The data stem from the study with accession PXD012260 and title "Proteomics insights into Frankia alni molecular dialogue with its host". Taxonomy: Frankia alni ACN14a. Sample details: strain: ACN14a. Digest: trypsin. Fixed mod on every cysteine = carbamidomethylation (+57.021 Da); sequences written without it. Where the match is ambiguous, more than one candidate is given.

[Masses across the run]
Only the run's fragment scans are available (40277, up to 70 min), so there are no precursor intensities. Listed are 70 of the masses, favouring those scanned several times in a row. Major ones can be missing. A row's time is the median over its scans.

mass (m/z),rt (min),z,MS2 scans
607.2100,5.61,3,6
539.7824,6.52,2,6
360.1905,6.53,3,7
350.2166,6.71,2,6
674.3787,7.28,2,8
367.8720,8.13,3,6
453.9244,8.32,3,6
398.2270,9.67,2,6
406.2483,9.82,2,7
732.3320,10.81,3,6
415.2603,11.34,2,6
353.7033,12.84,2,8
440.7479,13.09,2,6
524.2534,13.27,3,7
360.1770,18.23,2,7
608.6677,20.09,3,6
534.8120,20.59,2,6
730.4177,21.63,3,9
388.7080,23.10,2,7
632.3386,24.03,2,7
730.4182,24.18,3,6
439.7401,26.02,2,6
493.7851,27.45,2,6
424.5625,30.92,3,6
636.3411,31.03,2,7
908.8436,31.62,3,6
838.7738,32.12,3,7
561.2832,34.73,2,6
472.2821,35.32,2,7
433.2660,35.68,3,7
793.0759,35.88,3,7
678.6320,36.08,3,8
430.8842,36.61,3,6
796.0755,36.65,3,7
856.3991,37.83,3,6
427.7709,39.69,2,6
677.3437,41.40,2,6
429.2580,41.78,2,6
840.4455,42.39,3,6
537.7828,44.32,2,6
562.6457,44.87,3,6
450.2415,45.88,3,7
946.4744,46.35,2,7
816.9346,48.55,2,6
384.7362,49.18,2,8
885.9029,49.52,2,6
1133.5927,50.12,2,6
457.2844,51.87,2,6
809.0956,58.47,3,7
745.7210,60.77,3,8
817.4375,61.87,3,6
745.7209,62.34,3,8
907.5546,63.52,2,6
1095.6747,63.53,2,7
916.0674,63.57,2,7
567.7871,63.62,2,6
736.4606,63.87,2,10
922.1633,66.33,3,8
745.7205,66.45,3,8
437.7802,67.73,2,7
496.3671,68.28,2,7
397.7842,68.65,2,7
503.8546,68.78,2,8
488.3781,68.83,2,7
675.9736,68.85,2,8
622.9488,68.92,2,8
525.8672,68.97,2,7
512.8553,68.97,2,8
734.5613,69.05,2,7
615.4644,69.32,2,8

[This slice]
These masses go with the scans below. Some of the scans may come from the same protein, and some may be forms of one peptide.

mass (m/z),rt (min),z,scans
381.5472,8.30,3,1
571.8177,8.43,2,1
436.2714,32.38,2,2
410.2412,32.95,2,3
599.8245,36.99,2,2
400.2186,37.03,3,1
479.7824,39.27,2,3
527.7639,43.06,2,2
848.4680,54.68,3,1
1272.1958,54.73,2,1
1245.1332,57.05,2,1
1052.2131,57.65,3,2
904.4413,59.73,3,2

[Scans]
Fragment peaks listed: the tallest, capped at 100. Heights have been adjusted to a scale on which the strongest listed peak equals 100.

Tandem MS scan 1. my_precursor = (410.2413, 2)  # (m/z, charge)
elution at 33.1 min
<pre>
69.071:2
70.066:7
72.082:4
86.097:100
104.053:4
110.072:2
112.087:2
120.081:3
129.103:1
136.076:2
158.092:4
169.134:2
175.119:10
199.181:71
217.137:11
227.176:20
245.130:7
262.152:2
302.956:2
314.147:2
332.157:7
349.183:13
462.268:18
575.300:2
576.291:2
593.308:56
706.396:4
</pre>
Labelled peaks:
86.097	imm(L/I)
104.053	imm(M)
112.087	imm(R-NH3)
158.092	y1-NH3+
175.119	y1+
199.181	a2+
217.137	IM-CO internal
227.176	b2+
245.130	IM internal
262.152	y2+
332.157	y3-NH3+
349.183	y3+
462.268	y4+
575.300	y5-H2O+
593.308	y5+
706.396	y6+
Likeliest peptide: IIMISSR (confident, 99%)
From: 3-oxacyl-ACP reductase (FRAAL0883, Q0RSB4)

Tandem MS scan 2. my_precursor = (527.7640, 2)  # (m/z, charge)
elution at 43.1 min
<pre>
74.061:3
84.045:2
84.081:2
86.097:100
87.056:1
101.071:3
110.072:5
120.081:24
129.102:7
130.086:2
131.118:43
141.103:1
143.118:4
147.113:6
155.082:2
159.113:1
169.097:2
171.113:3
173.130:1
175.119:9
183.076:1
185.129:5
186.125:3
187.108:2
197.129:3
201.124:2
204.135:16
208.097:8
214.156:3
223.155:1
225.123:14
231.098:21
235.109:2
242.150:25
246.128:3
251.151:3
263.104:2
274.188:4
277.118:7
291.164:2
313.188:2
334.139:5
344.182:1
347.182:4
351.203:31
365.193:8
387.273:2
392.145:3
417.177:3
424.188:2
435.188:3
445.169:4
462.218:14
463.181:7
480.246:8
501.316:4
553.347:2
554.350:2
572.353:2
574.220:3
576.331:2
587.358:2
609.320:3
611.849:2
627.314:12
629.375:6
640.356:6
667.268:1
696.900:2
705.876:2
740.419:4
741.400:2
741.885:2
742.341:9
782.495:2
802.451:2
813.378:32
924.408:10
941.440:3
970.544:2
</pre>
Labelled peaks:
84.045	imm(E-H2O)
84.081	imm(K-NH3)
86.097	imm(L/I)
101.071	imm(Q)
120.081	imm(F)
129.102	y1-H2O+
130.086	y1-NH3+
147.113	y1+
186.125	y2-H2O+
187.108	y2-NH3+
204.135	y2+
214.156	a2+
225.123	b2-NH3+
235.109	DF-CO internal
242.150	b2+
263.104	DF internal
277.118	FE internal
313.188	b3+
334.139	ADF internal
351.203	y3+
392.145	DFE internal
424.188	FEF internal
462.218	y8-H2O++
463.181	ADFE internal
480.246	y4+
627.314	y5+
742.341	y6+
813.378	y7+
924.408	y8-NH3+
941.440	y8+
Likeliest peptide: LQADFEFGK (confident, 99%)
From: Tellurium resistance protein (FRAAL4961, Q0RFY7)

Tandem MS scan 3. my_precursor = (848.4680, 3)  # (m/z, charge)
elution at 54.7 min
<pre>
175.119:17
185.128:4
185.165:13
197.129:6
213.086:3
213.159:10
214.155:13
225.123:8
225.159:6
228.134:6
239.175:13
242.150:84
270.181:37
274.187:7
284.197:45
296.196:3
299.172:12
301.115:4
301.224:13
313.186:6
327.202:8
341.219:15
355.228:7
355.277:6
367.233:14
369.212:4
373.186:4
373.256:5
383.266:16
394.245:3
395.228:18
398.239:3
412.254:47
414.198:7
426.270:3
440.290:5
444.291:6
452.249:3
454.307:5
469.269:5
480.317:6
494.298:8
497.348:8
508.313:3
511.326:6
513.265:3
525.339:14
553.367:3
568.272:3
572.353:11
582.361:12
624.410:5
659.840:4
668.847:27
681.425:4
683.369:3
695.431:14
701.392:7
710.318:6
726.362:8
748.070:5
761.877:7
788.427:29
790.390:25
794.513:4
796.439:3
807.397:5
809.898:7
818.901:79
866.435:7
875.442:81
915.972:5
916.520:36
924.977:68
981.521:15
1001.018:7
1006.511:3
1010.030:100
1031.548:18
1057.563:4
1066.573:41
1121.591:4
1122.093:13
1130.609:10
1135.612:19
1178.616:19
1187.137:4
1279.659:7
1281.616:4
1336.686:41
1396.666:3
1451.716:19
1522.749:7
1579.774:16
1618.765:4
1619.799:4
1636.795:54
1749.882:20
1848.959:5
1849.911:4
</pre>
Labelled peaks:
175.119	y1+
185.165	VI-CO internal
213.159	VI internal
214.155	IQ-CO internal
228.134	IGG internal
242.150	IQ internal
270.181	GIV internal
274.187	y2+
284.197	b3+
299.172	QIG internal
301.115	GGAD internal
327.202	VIGG internal
341.219	VIQ internal
373.256	y3+
383.266	IGIV internal
394.245	b4-H2O+
395.228	b4-NH3+
398.239	QAVV internal
412.254	b4+
444.291	y4+
497.348	a5+
508.313	b5-NH3+
525.339	b5+
572.353	y5+
582.361	b6+
659.840	y12-H2O++
668.847	y12++
701.392	y6+
726.362	y13++
761.877	y14++
788.427	y7+
790.390	y15++
794.513	b8+
809.898	y16-H2O++
818.901	y16++
866.435	y17-H2O++
875.442	y17++
915.972	y18-H2O++
916.520	y8+
924.977	y18++
981.521	y19++
1001.018	y20-H2O++
1010.030	y20++
1031.548	y9+
1057.563	y21-H2O++
1066.573	y21++
1121.591	y22-H2O++
1122.093	y22-NH3++
1130.609	y22++
1135.612	b23++
1178.616	y10+
1187.137	y23++
1279.659	y11+
1336.686	y12+
1451.716	y13+
1522.749	y14+
1579.774	y15+
1636.795	y16+
1749.882	y17+
1848.959	y18+
Likeliest peptide: AVIQIGIVIGGADGTFDKSEQAVVR (confident, 99%)
From: Tellurium resistance protein (FRAAL4961, Q0RFY7)

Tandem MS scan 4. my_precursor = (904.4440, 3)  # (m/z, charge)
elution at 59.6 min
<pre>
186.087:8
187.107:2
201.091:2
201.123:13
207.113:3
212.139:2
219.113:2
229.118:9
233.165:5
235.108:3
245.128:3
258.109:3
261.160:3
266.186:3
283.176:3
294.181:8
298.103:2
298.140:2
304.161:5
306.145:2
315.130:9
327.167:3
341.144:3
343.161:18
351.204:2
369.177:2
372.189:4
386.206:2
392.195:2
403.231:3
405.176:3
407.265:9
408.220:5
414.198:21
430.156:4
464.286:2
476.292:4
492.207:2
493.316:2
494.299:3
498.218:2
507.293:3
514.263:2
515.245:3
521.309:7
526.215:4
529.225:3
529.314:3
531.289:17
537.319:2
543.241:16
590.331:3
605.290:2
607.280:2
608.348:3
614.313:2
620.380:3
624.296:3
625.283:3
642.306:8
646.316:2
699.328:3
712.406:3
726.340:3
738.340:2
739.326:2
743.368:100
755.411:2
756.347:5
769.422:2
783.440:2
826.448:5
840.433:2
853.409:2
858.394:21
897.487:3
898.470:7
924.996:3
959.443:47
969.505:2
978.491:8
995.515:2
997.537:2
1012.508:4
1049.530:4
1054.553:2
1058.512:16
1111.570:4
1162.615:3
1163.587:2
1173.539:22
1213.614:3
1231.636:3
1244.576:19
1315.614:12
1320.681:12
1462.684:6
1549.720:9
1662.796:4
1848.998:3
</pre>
Labelled peaks:
186.087	NA internal
201.123	a2+
207.113	SF-CO internal
219.113	FA internal
229.118	b2+
235.108	SF internal
258.109	AAD internal
294.181	PPV internal
304.161	y2+
306.145	SFA internal
315.130	NAE internal
341.144	PDQ internal
343.161	b3+
351.204	GPPV internal
372.189	y6++
386.206	y3-NH3+
403.231	y3+
405.176	FAAD internal
407.265	PPVL internal
414.198	b4+
494.299	PPVLS internal
514.263	y4-NH3+
515.245	a5+
526.215	b5-NH3+
531.289	y4+
543.241	b5+
614.313	a6+
624.296	b6-H2O+
625.283	b6-NH3+
642.306	b6+
646.316	y5+
699.328	b7+
726.340	y6-NH3+
738.340	b8-H2O+
739.326	b8-NH3+
743.368	y6+
756.347	b8+
853.409	b9+
858.394	y7+
959.443	y8+
978.491	y18++
1049.530	b11+
1058.512	y9+
1162.615	b12+
1173.539	y10+
1231.636	b13-H2O+
1244.576	y11+
1315.614	y12+
1462.684	y13+
1549.720	y14+
1662.796	y15+
Likeliest peptide: DINAEVGGPPVLSFAADVTDPDQVER (confident, 99%)
From: 3-oxacyl-ACP reductase (FRAAL0883, Q0RSB4)

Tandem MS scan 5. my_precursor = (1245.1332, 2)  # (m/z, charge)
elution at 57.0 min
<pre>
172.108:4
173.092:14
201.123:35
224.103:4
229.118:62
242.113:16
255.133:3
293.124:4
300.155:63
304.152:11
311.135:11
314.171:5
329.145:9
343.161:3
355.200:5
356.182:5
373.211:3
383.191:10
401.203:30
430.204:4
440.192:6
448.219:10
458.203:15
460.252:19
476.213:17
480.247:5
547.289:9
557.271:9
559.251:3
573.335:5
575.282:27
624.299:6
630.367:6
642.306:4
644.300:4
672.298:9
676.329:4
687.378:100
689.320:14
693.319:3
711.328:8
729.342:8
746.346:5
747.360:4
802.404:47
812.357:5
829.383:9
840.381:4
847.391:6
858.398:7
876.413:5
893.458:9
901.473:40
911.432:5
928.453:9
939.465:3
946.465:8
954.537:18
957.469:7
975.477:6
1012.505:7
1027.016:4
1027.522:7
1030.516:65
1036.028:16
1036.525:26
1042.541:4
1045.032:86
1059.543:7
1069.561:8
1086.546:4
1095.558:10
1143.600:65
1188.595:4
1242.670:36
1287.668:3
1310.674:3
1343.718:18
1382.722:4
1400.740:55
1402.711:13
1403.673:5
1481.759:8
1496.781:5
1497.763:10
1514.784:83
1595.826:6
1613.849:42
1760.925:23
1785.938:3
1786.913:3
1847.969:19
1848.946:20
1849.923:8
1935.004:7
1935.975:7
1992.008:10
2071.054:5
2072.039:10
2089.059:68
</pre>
Labelled peaks:
173.092	AT internal
201.123	a2+
224.103	PGS-H2O internal
229.118	b2+
242.113	PGS internal
300.155	b3+
304.152	y3+
329.145	PGSS internal
343.161	TPGS internal
373.211	a4+
383.191	b4-H2O+
401.203	b4+
448.219	SFVN internal
460.252	y4+
476.213	PGSSF internal
480.247	b5-H2O+
573.335	y5+
575.282	PGSSFV internal
624.299	b7-H2O+
642.306	b7+
687.378	y7+
711.328	b8-H2O+
729.342	b8+
802.404	y8+
858.398	b9-H2O+
876.413	b9+
901.473	y9+
957.469	b10-H2O+
975.477	b10+
1012.505	y10-H2O+
1030.516	y10+
1036.028	y21-H2O++
1036.525	y21-NH3++
1045.032	y21++
1086.546	y22-H2O++
1095.558	y22++
1143.600	y11+
1242.670	y12+
1343.718	y13+
1382.722	y14-H2O+
1400.740	y14+
1496.781	y15-H2O+
1497.763	y15-NH3+
1514.784	y15+
1613.849	y16+
1760.925	y17+
1992.008	y20+
2071.054	y21-H2O+
2072.039	y21-NH3+
2089.059	y21+
Likeliest peptide: DLATPGSSFVNGTVIEVDGGLRPST (confident, 99%)
From: 3-oxacyl-ACP reductase (FRAAL0883, Q0RSB4)

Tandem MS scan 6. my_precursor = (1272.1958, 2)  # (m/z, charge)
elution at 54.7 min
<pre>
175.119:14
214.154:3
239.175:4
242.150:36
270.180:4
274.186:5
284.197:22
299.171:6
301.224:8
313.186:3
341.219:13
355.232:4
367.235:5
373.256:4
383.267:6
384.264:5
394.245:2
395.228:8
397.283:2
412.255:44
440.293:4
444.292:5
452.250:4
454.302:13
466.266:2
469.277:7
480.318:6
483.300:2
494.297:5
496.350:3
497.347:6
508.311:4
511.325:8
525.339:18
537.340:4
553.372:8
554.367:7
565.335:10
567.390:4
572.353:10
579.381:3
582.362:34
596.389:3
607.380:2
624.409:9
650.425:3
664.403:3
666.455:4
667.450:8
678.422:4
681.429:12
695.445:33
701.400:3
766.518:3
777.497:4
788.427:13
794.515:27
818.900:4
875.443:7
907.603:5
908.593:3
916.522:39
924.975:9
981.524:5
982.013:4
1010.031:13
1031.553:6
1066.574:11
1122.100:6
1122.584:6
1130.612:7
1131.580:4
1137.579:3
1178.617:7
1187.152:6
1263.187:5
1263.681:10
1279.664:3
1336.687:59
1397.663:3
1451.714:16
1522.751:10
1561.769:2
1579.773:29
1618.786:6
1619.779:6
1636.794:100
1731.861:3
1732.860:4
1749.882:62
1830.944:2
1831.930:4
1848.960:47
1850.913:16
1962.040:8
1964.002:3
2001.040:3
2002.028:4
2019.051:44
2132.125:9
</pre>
Same neutral mass as scan 3, at another charge and at about the same time. Recurring here: that scan's y17++, y18+, y18++, y19++, y20++, y21++, y22++ and y23++.
Labelled peaks:
175.119	y1+
214.154	IQ-CO internal
242.150	IQ internal
270.180	GIV internal
274.186	y2+
284.197	b3+
299.171	QIG internal
341.219	VIQ internal
355.232	IQI internal
373.256	y3+
383.267	IGIV internal
384.264	a4+
394.245	b4-H2O+
395.228	b4-NH3+
412.255	b4+
444.292	y4+
454.302	VIQI internal
497.347	a5+
508.311	b5-NH3+
525.339	b5+
554.367	a6+
565.335	b6-NH3+
572.353	y5+
582.362	b6+
667.450	a7+
678.422	b7-NH3+
695.445	b7+
701.400	y6+
766.518	a8+
788.427	y7+
794.515	b8+
818.900	y16++
875.443	y17++
907.603	b9+
916.522	y8+
924.975	y18++
981.524	y19++
1010.031	y20++
1031.553	y9+
1066.574	y21++
1130.612	y22++
1178.617	y10+
1187.152	y23++
1263.187	precursor-H2O++
1263.681	precursor-NH3++
1279.664	y11+
1336.687	y12+
1451.714	y13+
1522.751	y14+
1561.769	y15-H2O+
1579.773	y15+
1618.786	y16-H2O+
1619.779	y16-NH3+
1636.794	y16+
1731.861	y17-H2O+
1732.860	y17-NH3+
1749.882	y17+
1830.944	y18-H2O+
1831.930	y18-NH3+
1848.960	y18+
1962.040	y19+
2001.040	y20-H2O+
2002.028	y20-NH3+
2019.051	y20+
2132.125	y21+
Likeliest peptide: AVIQIGIVIGGADGTFDKSEQAVVR (confident, 99%)
From: Tellurium resistance protein (FRAAL4961, Q0RFY7)

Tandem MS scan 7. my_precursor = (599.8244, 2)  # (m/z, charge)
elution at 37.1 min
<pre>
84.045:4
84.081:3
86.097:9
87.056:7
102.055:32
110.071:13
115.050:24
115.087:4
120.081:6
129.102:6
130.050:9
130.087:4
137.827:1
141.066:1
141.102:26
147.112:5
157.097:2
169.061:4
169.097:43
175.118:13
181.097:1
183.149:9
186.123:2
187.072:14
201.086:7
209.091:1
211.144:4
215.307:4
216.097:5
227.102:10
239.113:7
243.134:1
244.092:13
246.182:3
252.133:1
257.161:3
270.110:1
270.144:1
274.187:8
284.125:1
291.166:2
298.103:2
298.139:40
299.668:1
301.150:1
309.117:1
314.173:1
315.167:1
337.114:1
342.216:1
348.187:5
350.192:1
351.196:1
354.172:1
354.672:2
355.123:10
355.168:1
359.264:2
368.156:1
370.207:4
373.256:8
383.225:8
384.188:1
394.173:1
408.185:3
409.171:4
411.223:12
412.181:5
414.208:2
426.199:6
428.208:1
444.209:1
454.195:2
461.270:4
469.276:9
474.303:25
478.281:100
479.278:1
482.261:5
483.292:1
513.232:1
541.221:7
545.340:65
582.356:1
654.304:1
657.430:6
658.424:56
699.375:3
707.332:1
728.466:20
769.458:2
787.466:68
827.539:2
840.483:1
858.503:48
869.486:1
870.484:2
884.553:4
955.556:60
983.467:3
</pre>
Labelled peaks:
84.045	imm(E-H2O)
86.097	imm(L/I)
87.056	a2+
102.055	imm(E)
115.050	b2+
141.102	PA-CO internal
169.061	GE-H2O internal
169.097	PA internal
175.118	y1+
187.072	GE internal
201.086	AE internal
209.091	EP-H2O internal
216.097	a3+
227.102	EP internal
243.134	EI internal
244.092	b3+
257.161	y2-NH3+
274.187	y2+
284.125	GEP internal
298.139	EPA internal
314.173	AEI internal
373.256	y3+
384.188	a5+
394.173	b5-H2O+
411.223	PAEI internal
412.181	b5+
469.276	y9-H2O++
474.303	y4+
478.281	y9++
482.261	PAEIA internal
513.232	a6+
541.221	b6+
545.340	y5+
654.304	b7+
658.424	y6+
707.332	b8-H2O+
769.458	y7-H2O+
787.466	y7+
858.503	y8+
955.556	y9+
Likeliest peptide: GGEPAEIATVVR (confident, 99%)
From: 3-oxacyl-ACP reductase (FRAAL0883, Q0RSB4)
Probable co-eluting peptide: PLTHEEFAGLTHLGSGK [z=3] - y1+ 147.112, b2+ 211.144, y3+ 291.166, y4+ 348.187, y5+ 461.270, y7+ 699.375, y9+ 869.486

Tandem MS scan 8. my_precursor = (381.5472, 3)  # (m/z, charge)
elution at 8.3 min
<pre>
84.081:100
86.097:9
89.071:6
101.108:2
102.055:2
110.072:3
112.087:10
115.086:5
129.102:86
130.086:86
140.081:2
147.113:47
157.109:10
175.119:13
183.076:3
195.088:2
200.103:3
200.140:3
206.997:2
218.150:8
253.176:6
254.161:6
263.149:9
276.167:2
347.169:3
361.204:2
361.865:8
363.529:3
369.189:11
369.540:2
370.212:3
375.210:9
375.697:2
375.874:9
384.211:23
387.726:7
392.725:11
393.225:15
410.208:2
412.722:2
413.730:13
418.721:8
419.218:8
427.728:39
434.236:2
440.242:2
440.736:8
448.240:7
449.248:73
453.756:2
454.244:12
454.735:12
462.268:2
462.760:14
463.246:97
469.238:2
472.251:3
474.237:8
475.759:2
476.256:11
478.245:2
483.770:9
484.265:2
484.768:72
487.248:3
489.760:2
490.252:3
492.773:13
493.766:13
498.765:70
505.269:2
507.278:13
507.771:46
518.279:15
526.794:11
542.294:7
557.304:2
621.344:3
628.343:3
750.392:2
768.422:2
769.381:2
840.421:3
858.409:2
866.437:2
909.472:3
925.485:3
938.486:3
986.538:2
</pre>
Labelled peaks:
84.081	imm(K-NH3)
86.097	imm(L/I)
101.108	imm(K)
102.055	imm(E)
112.087	imm(R-NH3)
129.102	y1-H2O+
130.086	y1-NH3+
147.113	y1+
200.140	y2-H2O+
218.150	y2+
254.161	b2+
263.149	b4++
369.189	b3+
375.210	b6-H2O++
375.697	b6-NH3++
375.874	precursor-NH3+++
384.211	b6++
387.726	y7++
418.721	b7-H2O++
419.218	b7-NH3++
427.728	b7++
454.244	b8-H2O++
454.735	b8-NH3++
463.246	b8++
484.768	y9-H2O++
487.248	y5-H2O+
489.760	b9-H2O++
490.252	b9-NH3++
493.766	y9++
498.765	b9++
505.269	y5+
507.278	b4-H2O+
621.344	b5-NH3+
750.392	b6-NH3+
925.485	b8+
986.538	y9+
Likeliest peptide: RPDRLESAAK (confident, 99%)
From: 3-oxacyl-ACP reductase (FRAAL0883, Q0RSB4)

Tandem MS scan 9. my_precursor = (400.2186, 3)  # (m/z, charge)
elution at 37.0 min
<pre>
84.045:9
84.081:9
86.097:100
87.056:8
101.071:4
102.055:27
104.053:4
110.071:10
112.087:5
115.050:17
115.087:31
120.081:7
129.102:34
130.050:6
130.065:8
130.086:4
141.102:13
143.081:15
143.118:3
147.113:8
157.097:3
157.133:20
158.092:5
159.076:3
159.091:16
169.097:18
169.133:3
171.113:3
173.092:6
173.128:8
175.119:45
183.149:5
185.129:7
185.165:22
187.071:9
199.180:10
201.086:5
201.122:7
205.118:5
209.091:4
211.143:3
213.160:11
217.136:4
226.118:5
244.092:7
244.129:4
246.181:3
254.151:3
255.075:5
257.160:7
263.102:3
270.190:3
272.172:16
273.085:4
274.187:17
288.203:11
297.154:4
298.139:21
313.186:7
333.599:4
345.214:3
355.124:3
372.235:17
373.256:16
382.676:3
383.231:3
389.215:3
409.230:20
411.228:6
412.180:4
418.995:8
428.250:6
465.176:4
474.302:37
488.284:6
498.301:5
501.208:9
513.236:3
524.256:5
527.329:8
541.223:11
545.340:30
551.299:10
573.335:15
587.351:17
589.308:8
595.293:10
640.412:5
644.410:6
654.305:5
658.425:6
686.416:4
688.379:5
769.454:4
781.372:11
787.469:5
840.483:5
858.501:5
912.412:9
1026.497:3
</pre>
The same neutral mass as scan 7, at another charge and at about the same time. The peaks in common include scan 7's y1+, y2+, y3+, y4+, y5+, y6+, y7+ and y8+.
Labelled peaks:
84.045	imm(E-H2O)
86.097	imm(L/I)
87.056	a2+
102.055	imm(E)
112.087	imm(R-NH3)
115.050	b2+
158.092	y1-NH3+
175.119	y1+
244.092	b3+
257.160	y2-NH3+
274.187	y2+
298.139	EPA internal
373.256	y3+
412.180	b5+
474.302	y4+
527.329	y5-H2O+
541.223	b6+
545.340	y5+
640.412	y6-H2O+
654.305	b7+
658.425	y6+
769.454	y7-H2O+
787.469	y7+
858.501	y8+
Likeliest peptide: GGEPAEIATVVR (confident, 99%)
From: 3-oxacyl-ACP reductase (FRAAL0883, Q0RSB4)

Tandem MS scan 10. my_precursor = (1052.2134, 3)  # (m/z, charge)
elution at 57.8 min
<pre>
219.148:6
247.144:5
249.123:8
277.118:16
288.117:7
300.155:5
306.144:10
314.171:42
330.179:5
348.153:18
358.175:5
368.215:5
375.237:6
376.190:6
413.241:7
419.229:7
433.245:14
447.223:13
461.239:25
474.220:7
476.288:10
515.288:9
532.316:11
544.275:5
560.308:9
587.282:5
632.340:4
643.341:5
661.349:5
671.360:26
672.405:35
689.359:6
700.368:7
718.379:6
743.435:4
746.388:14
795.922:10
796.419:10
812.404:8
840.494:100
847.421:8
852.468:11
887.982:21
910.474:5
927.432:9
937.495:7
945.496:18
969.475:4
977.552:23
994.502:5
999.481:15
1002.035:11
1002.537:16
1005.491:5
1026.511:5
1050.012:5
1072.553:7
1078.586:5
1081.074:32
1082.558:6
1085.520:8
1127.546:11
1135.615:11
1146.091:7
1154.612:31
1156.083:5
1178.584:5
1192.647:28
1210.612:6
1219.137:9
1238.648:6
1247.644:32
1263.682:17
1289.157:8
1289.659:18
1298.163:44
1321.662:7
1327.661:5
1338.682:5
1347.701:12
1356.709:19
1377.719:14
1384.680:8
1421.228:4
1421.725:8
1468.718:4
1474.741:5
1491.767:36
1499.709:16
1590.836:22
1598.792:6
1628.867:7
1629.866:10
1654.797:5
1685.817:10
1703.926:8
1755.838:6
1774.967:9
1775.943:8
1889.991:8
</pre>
Labelled peaks:
219.148	FV-CO internal
247.144	FV internal
249.123	EF-CO internal
277.118	EF internal
300.155	LDA internal
306.144	FGT internal
314.171	b3+
348.153	AEF internal
358.175	EFV-H2O internal
375.237	y3+
376.190	EFV internal
413.241	LDAL internal
419.229	FGTL internal
433.245	a4+
447.223	AEFV internal
461.239	b4+
476.288	y4+
532.316	a5+
560.308	b5+
632.340	y13++
643.341	b6-H2O+
661.349	b6+
672.405	y6+
689.359	y14++
700.368	b7-H2O+
718.379	b7+
743.435	y7+
746.388	y15++
795.922	y16++
796.419	y16++ isotope
840.494	y8+
847.421	b8+
852.468	y17++
887.982	y18++
945.496	y19++
977.552	y9+
994.502	b9+
1002.035	y20++
1002.537	y20++ isotope
1072.553	y22-NH3++
1078.586	y10+
1081.074	y22++
1135.615	y11+
1146.091	y23-NH3++
1154.612	y23++
1192.647	y12+
1210.612	y24-NH3++
1219.137	y24++
1238.648	y25-H2O++
1247.644	y25++
1263.682	y13+
1289.157	y26-H2O++
1289.659	y26-NH3++
1298.163	y26++
1338.682	y27-H2O++
1347.701	y27++
1377.719	y14+
1421.228	y28++
1421.725	y28++ isotope
1474.741	y15-NH3+
1491.767	y15+
1590.836	y16+
1703.926	y17+
1774.967	y18+
1889.991	y19+
Likeliest peptide: LAEFVTGEFGTLDALVNNAGGTHPAPVTSLR (confident, 99%)
From: 3-oxacyl-ACP reductase (FRAAL0883, Q0RSB4)

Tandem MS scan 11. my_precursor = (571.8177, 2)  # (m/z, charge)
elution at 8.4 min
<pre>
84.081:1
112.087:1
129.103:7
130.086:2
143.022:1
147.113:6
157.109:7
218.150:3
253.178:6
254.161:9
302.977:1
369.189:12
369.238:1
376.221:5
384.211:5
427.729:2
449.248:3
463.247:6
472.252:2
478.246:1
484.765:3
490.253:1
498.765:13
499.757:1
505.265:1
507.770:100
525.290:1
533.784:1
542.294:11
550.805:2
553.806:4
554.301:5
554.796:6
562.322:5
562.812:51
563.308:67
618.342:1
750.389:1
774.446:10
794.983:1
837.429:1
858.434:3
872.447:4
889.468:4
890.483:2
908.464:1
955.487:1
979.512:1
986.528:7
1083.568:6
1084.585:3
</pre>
The same neutral mass as scan 8, at another charge and at about the same time. Shared peaks include that scan's b6++, b7++, b8++, b9++, y1+, y2+, y5+ and y9+.
Labelled peaks:
84.081	imm(K-NH3)
112.087	imm(R-NH3)
129.103	y1-H2O+
130.086	y1-NH3+
147.113	y1+
218.150	y2+
254.161	b2+
369.189	b3+
376.221	y4+
384.211	b6++
427.729	b7++
463.247	b8++
484.765	y9-H2O++
490.253	b9-NH3++
498.765	b9++
505.265	y5+
525.290	b4+
562.812	precursor-H2O++
563.308	precursor-NH3++
618.342	y6+
750.389	b6-NH3+
774.446	y7+
837.429	b7-NH3+
872.447	y8-NH3+
889.468	y8+
908.464	b8-NH3+
986.528	y9+
Likeliest peptide: RPDRLESAAK (confident, 99%)
From: 3-oxacyl-ACP reductase (FRAAL0883, Q0RSB4)

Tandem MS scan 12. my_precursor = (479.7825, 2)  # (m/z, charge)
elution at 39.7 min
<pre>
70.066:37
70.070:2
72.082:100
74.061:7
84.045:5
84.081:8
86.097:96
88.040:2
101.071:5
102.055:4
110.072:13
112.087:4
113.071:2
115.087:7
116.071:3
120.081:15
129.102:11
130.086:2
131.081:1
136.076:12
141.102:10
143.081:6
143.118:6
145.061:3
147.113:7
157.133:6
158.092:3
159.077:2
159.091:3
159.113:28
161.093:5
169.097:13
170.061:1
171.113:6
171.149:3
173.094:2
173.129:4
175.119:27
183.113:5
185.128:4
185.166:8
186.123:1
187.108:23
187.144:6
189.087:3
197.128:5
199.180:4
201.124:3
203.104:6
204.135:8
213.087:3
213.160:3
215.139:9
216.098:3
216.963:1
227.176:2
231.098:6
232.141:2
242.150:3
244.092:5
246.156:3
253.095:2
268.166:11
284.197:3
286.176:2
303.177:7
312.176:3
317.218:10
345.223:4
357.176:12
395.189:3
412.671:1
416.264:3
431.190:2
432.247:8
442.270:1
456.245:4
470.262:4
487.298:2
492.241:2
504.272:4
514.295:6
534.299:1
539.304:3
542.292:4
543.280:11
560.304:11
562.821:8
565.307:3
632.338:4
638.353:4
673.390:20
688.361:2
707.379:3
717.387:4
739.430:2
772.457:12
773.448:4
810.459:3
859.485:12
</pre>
Labelled peaks:
72.082	imm(V)
84.045	imm(Q-NH3)
84.081	imm(K-NH3)
86.097	imm(L/I)
88.040	imm(D)
101.071	imm(Q)
129.102	y1-H2O+
130.086	y1-NH3+
143.118	IG-CO internal
147.113	y1+
159.113	a2+
169.097	b2-H2O+
171.113	IG internal
185.166	VL-CO internal
186.123	y2-H2O+
187.108	b2+
204.135	y2+
213.160	VL internal
216.098	QD-CO internal
242.150	LQ internal
244.092	QD internal
268.166	b3-H2O+
286.176	b3+
317.218	y3+
357.176	LQD internal
432.247	y4+
456.245	VLQD internal
470.262	LQDI internal
542.292	y5-H2O+
543.280	y5-NH3+
560.304	y5+
673.390	y6+
772.457	y7+
859.485	y8+
Likeliest peptide: VSVLQDIGK (confident, 99%)
From: Tellurium resistance protein (FRAAL4961, Q0RFY7)

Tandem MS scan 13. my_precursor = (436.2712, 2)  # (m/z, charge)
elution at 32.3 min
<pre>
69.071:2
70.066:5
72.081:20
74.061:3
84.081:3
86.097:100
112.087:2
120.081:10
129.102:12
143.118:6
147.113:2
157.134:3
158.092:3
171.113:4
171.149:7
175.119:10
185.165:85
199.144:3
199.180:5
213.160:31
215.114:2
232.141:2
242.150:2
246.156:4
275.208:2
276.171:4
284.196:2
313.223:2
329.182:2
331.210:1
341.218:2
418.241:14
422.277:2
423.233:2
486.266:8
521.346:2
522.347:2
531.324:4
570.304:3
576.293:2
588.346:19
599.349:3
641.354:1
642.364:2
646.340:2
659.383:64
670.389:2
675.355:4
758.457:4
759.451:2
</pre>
Labelled peaks:
72.081	imm(V)
86.097	imm(L/I)
112.087	imm(R-NH3)
143.118	VA-CO internal
158.092	y1-NH3+
171.113	VA internal
175.119	y1+
185.165	a2+
213.160	b2+
215.114	y2-NH3+
232.141	y2+
242.150	AGI internal
284.196	b3+
313.223	a4+
329.182	AGIS internal
331.210	y3+
341.218	b4+
418.241	y4+
531.324	y5+
588.346	y6+
659.383	y7+
758.457	y8+
Likeliest peptide: IVAGISVGR (confident, 99%)
From: 3-oxacyl-ACP reductase (FRAAL0883, Q0RSB4)
Probable co-eluting peptide: RVTEIAIVFKK [z=3] - y1+ 147.113, y2+ 275.208, y3+ 422.277, b4+ 486.266, y4+ 521.346, b5+ 599.349, b6+ 670.389

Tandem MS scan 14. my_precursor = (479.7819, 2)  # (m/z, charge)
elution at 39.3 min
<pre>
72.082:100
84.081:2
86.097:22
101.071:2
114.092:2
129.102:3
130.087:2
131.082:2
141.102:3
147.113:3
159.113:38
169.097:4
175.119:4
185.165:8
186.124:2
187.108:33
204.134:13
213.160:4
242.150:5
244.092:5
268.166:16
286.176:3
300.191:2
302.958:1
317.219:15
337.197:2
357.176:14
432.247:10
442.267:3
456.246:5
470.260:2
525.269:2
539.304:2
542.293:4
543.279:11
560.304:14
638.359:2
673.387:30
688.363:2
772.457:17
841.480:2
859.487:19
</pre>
The same precursor as scan 12 and at about the same time. Recurring here: that scan's y1+, y2+, y3+, y4+, y5+, y6+, y7+ and y8+.
Labelled peaks:
72.082	imm(V)
84.081	imm(K-NH3)
86.097	imm(L/I)
101.071	imm(Q)
129.102	y1-H2O+
130.087	y1-NH3+
147.113	y1+
159.113	a2+
169.097	b2-H2O+
185.165	VL-CO internal
186.124	y2-H2O+
187.108	b2+
204.134	y2+
213.160	VL internal
242.150	LQ internal
244.092	QD internal
268.166	b3-H2O+
286.176	b3+
300.191	y3-NH3+
317.219	y3+
337.197	y6++
357.176	LQD internal
432.247	y4+
456.246	VLQD internal
470.260	LQDI internal
542.293	y5-H2O+
543.279	y5-NH3+
560.304	y5+
673.387	y6+
772.457	y7+
841.480	y8-H2O+
859.487	y8+
Likeliest peptide: VSVLQDIGK (confident, 99%)
From: Tellurium resistance protein (FRAAL4961, Q0RFY7)

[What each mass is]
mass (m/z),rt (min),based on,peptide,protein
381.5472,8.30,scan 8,RPDRLESAAK,3-oxacyl-ACP reductase (Q0RSB4)
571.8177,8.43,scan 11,RPDRLESAAK,3-oxacyl-ACP reductase (Q0RSB4)
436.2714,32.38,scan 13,IVAGISVGR,3-oxacyl-ACP reductase (Q0RSB4)
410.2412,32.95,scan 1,IIMISSR,3-oxacyl-ACP reductase (Q0RSB4)
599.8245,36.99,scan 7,GGEPAEIATVVR,3-oxacyl-ACP reductase (Q0RSB4)
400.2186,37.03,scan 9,GGEPAEIATVVR,3-oxacyl-ACP reductase (Q0RSB4)
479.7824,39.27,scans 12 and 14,VSVLQDIGK,Tellurium resistance protein (Q0RFY7)
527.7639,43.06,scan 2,LQADFEFGK,Tellurium resistance protein (Q0RFY7)
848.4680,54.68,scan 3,AVIQIGIVIGGADGTFDKSEQAVVR,Tellurium resistance protein (Q0RFY7)
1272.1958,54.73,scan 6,AVIQIGIVIGGADGTFDKSEQAVVR,Tellurium resistance protein (Q0RFY7)
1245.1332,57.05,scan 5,DLATPGSSFVNGTVIEVDGGLRPST,3-oxacyl-ACP reductase (Q0RSB4)
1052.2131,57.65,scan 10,LAEFVTGEFGTLDALVNNAGGTHPAPVTSLR,3-oxacyl-ACP reductase (Q0RSB4)
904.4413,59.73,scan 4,DINAEVGGPPVLSFAADVTDPDQVER,3-oxacyl-ACP reductase (Q0RSB4)

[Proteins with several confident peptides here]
- Scans 1, 4, 5, 7, 8, 9, 10, 11 and 13: 7 peptides of 3-oxacyl-ACP reductase (FRAAL0883, Q0RSB4). These scans cover residues 29-95, 130-136 and 198-243 of its 243 residues.
- Scans 2, 3, 6, 12 and 14: 3 peptides of Tellurium resistance protein (FRAAL4961, Q0RFY7). These scans cover residues 85-102 and 112-136 of its 151 residues.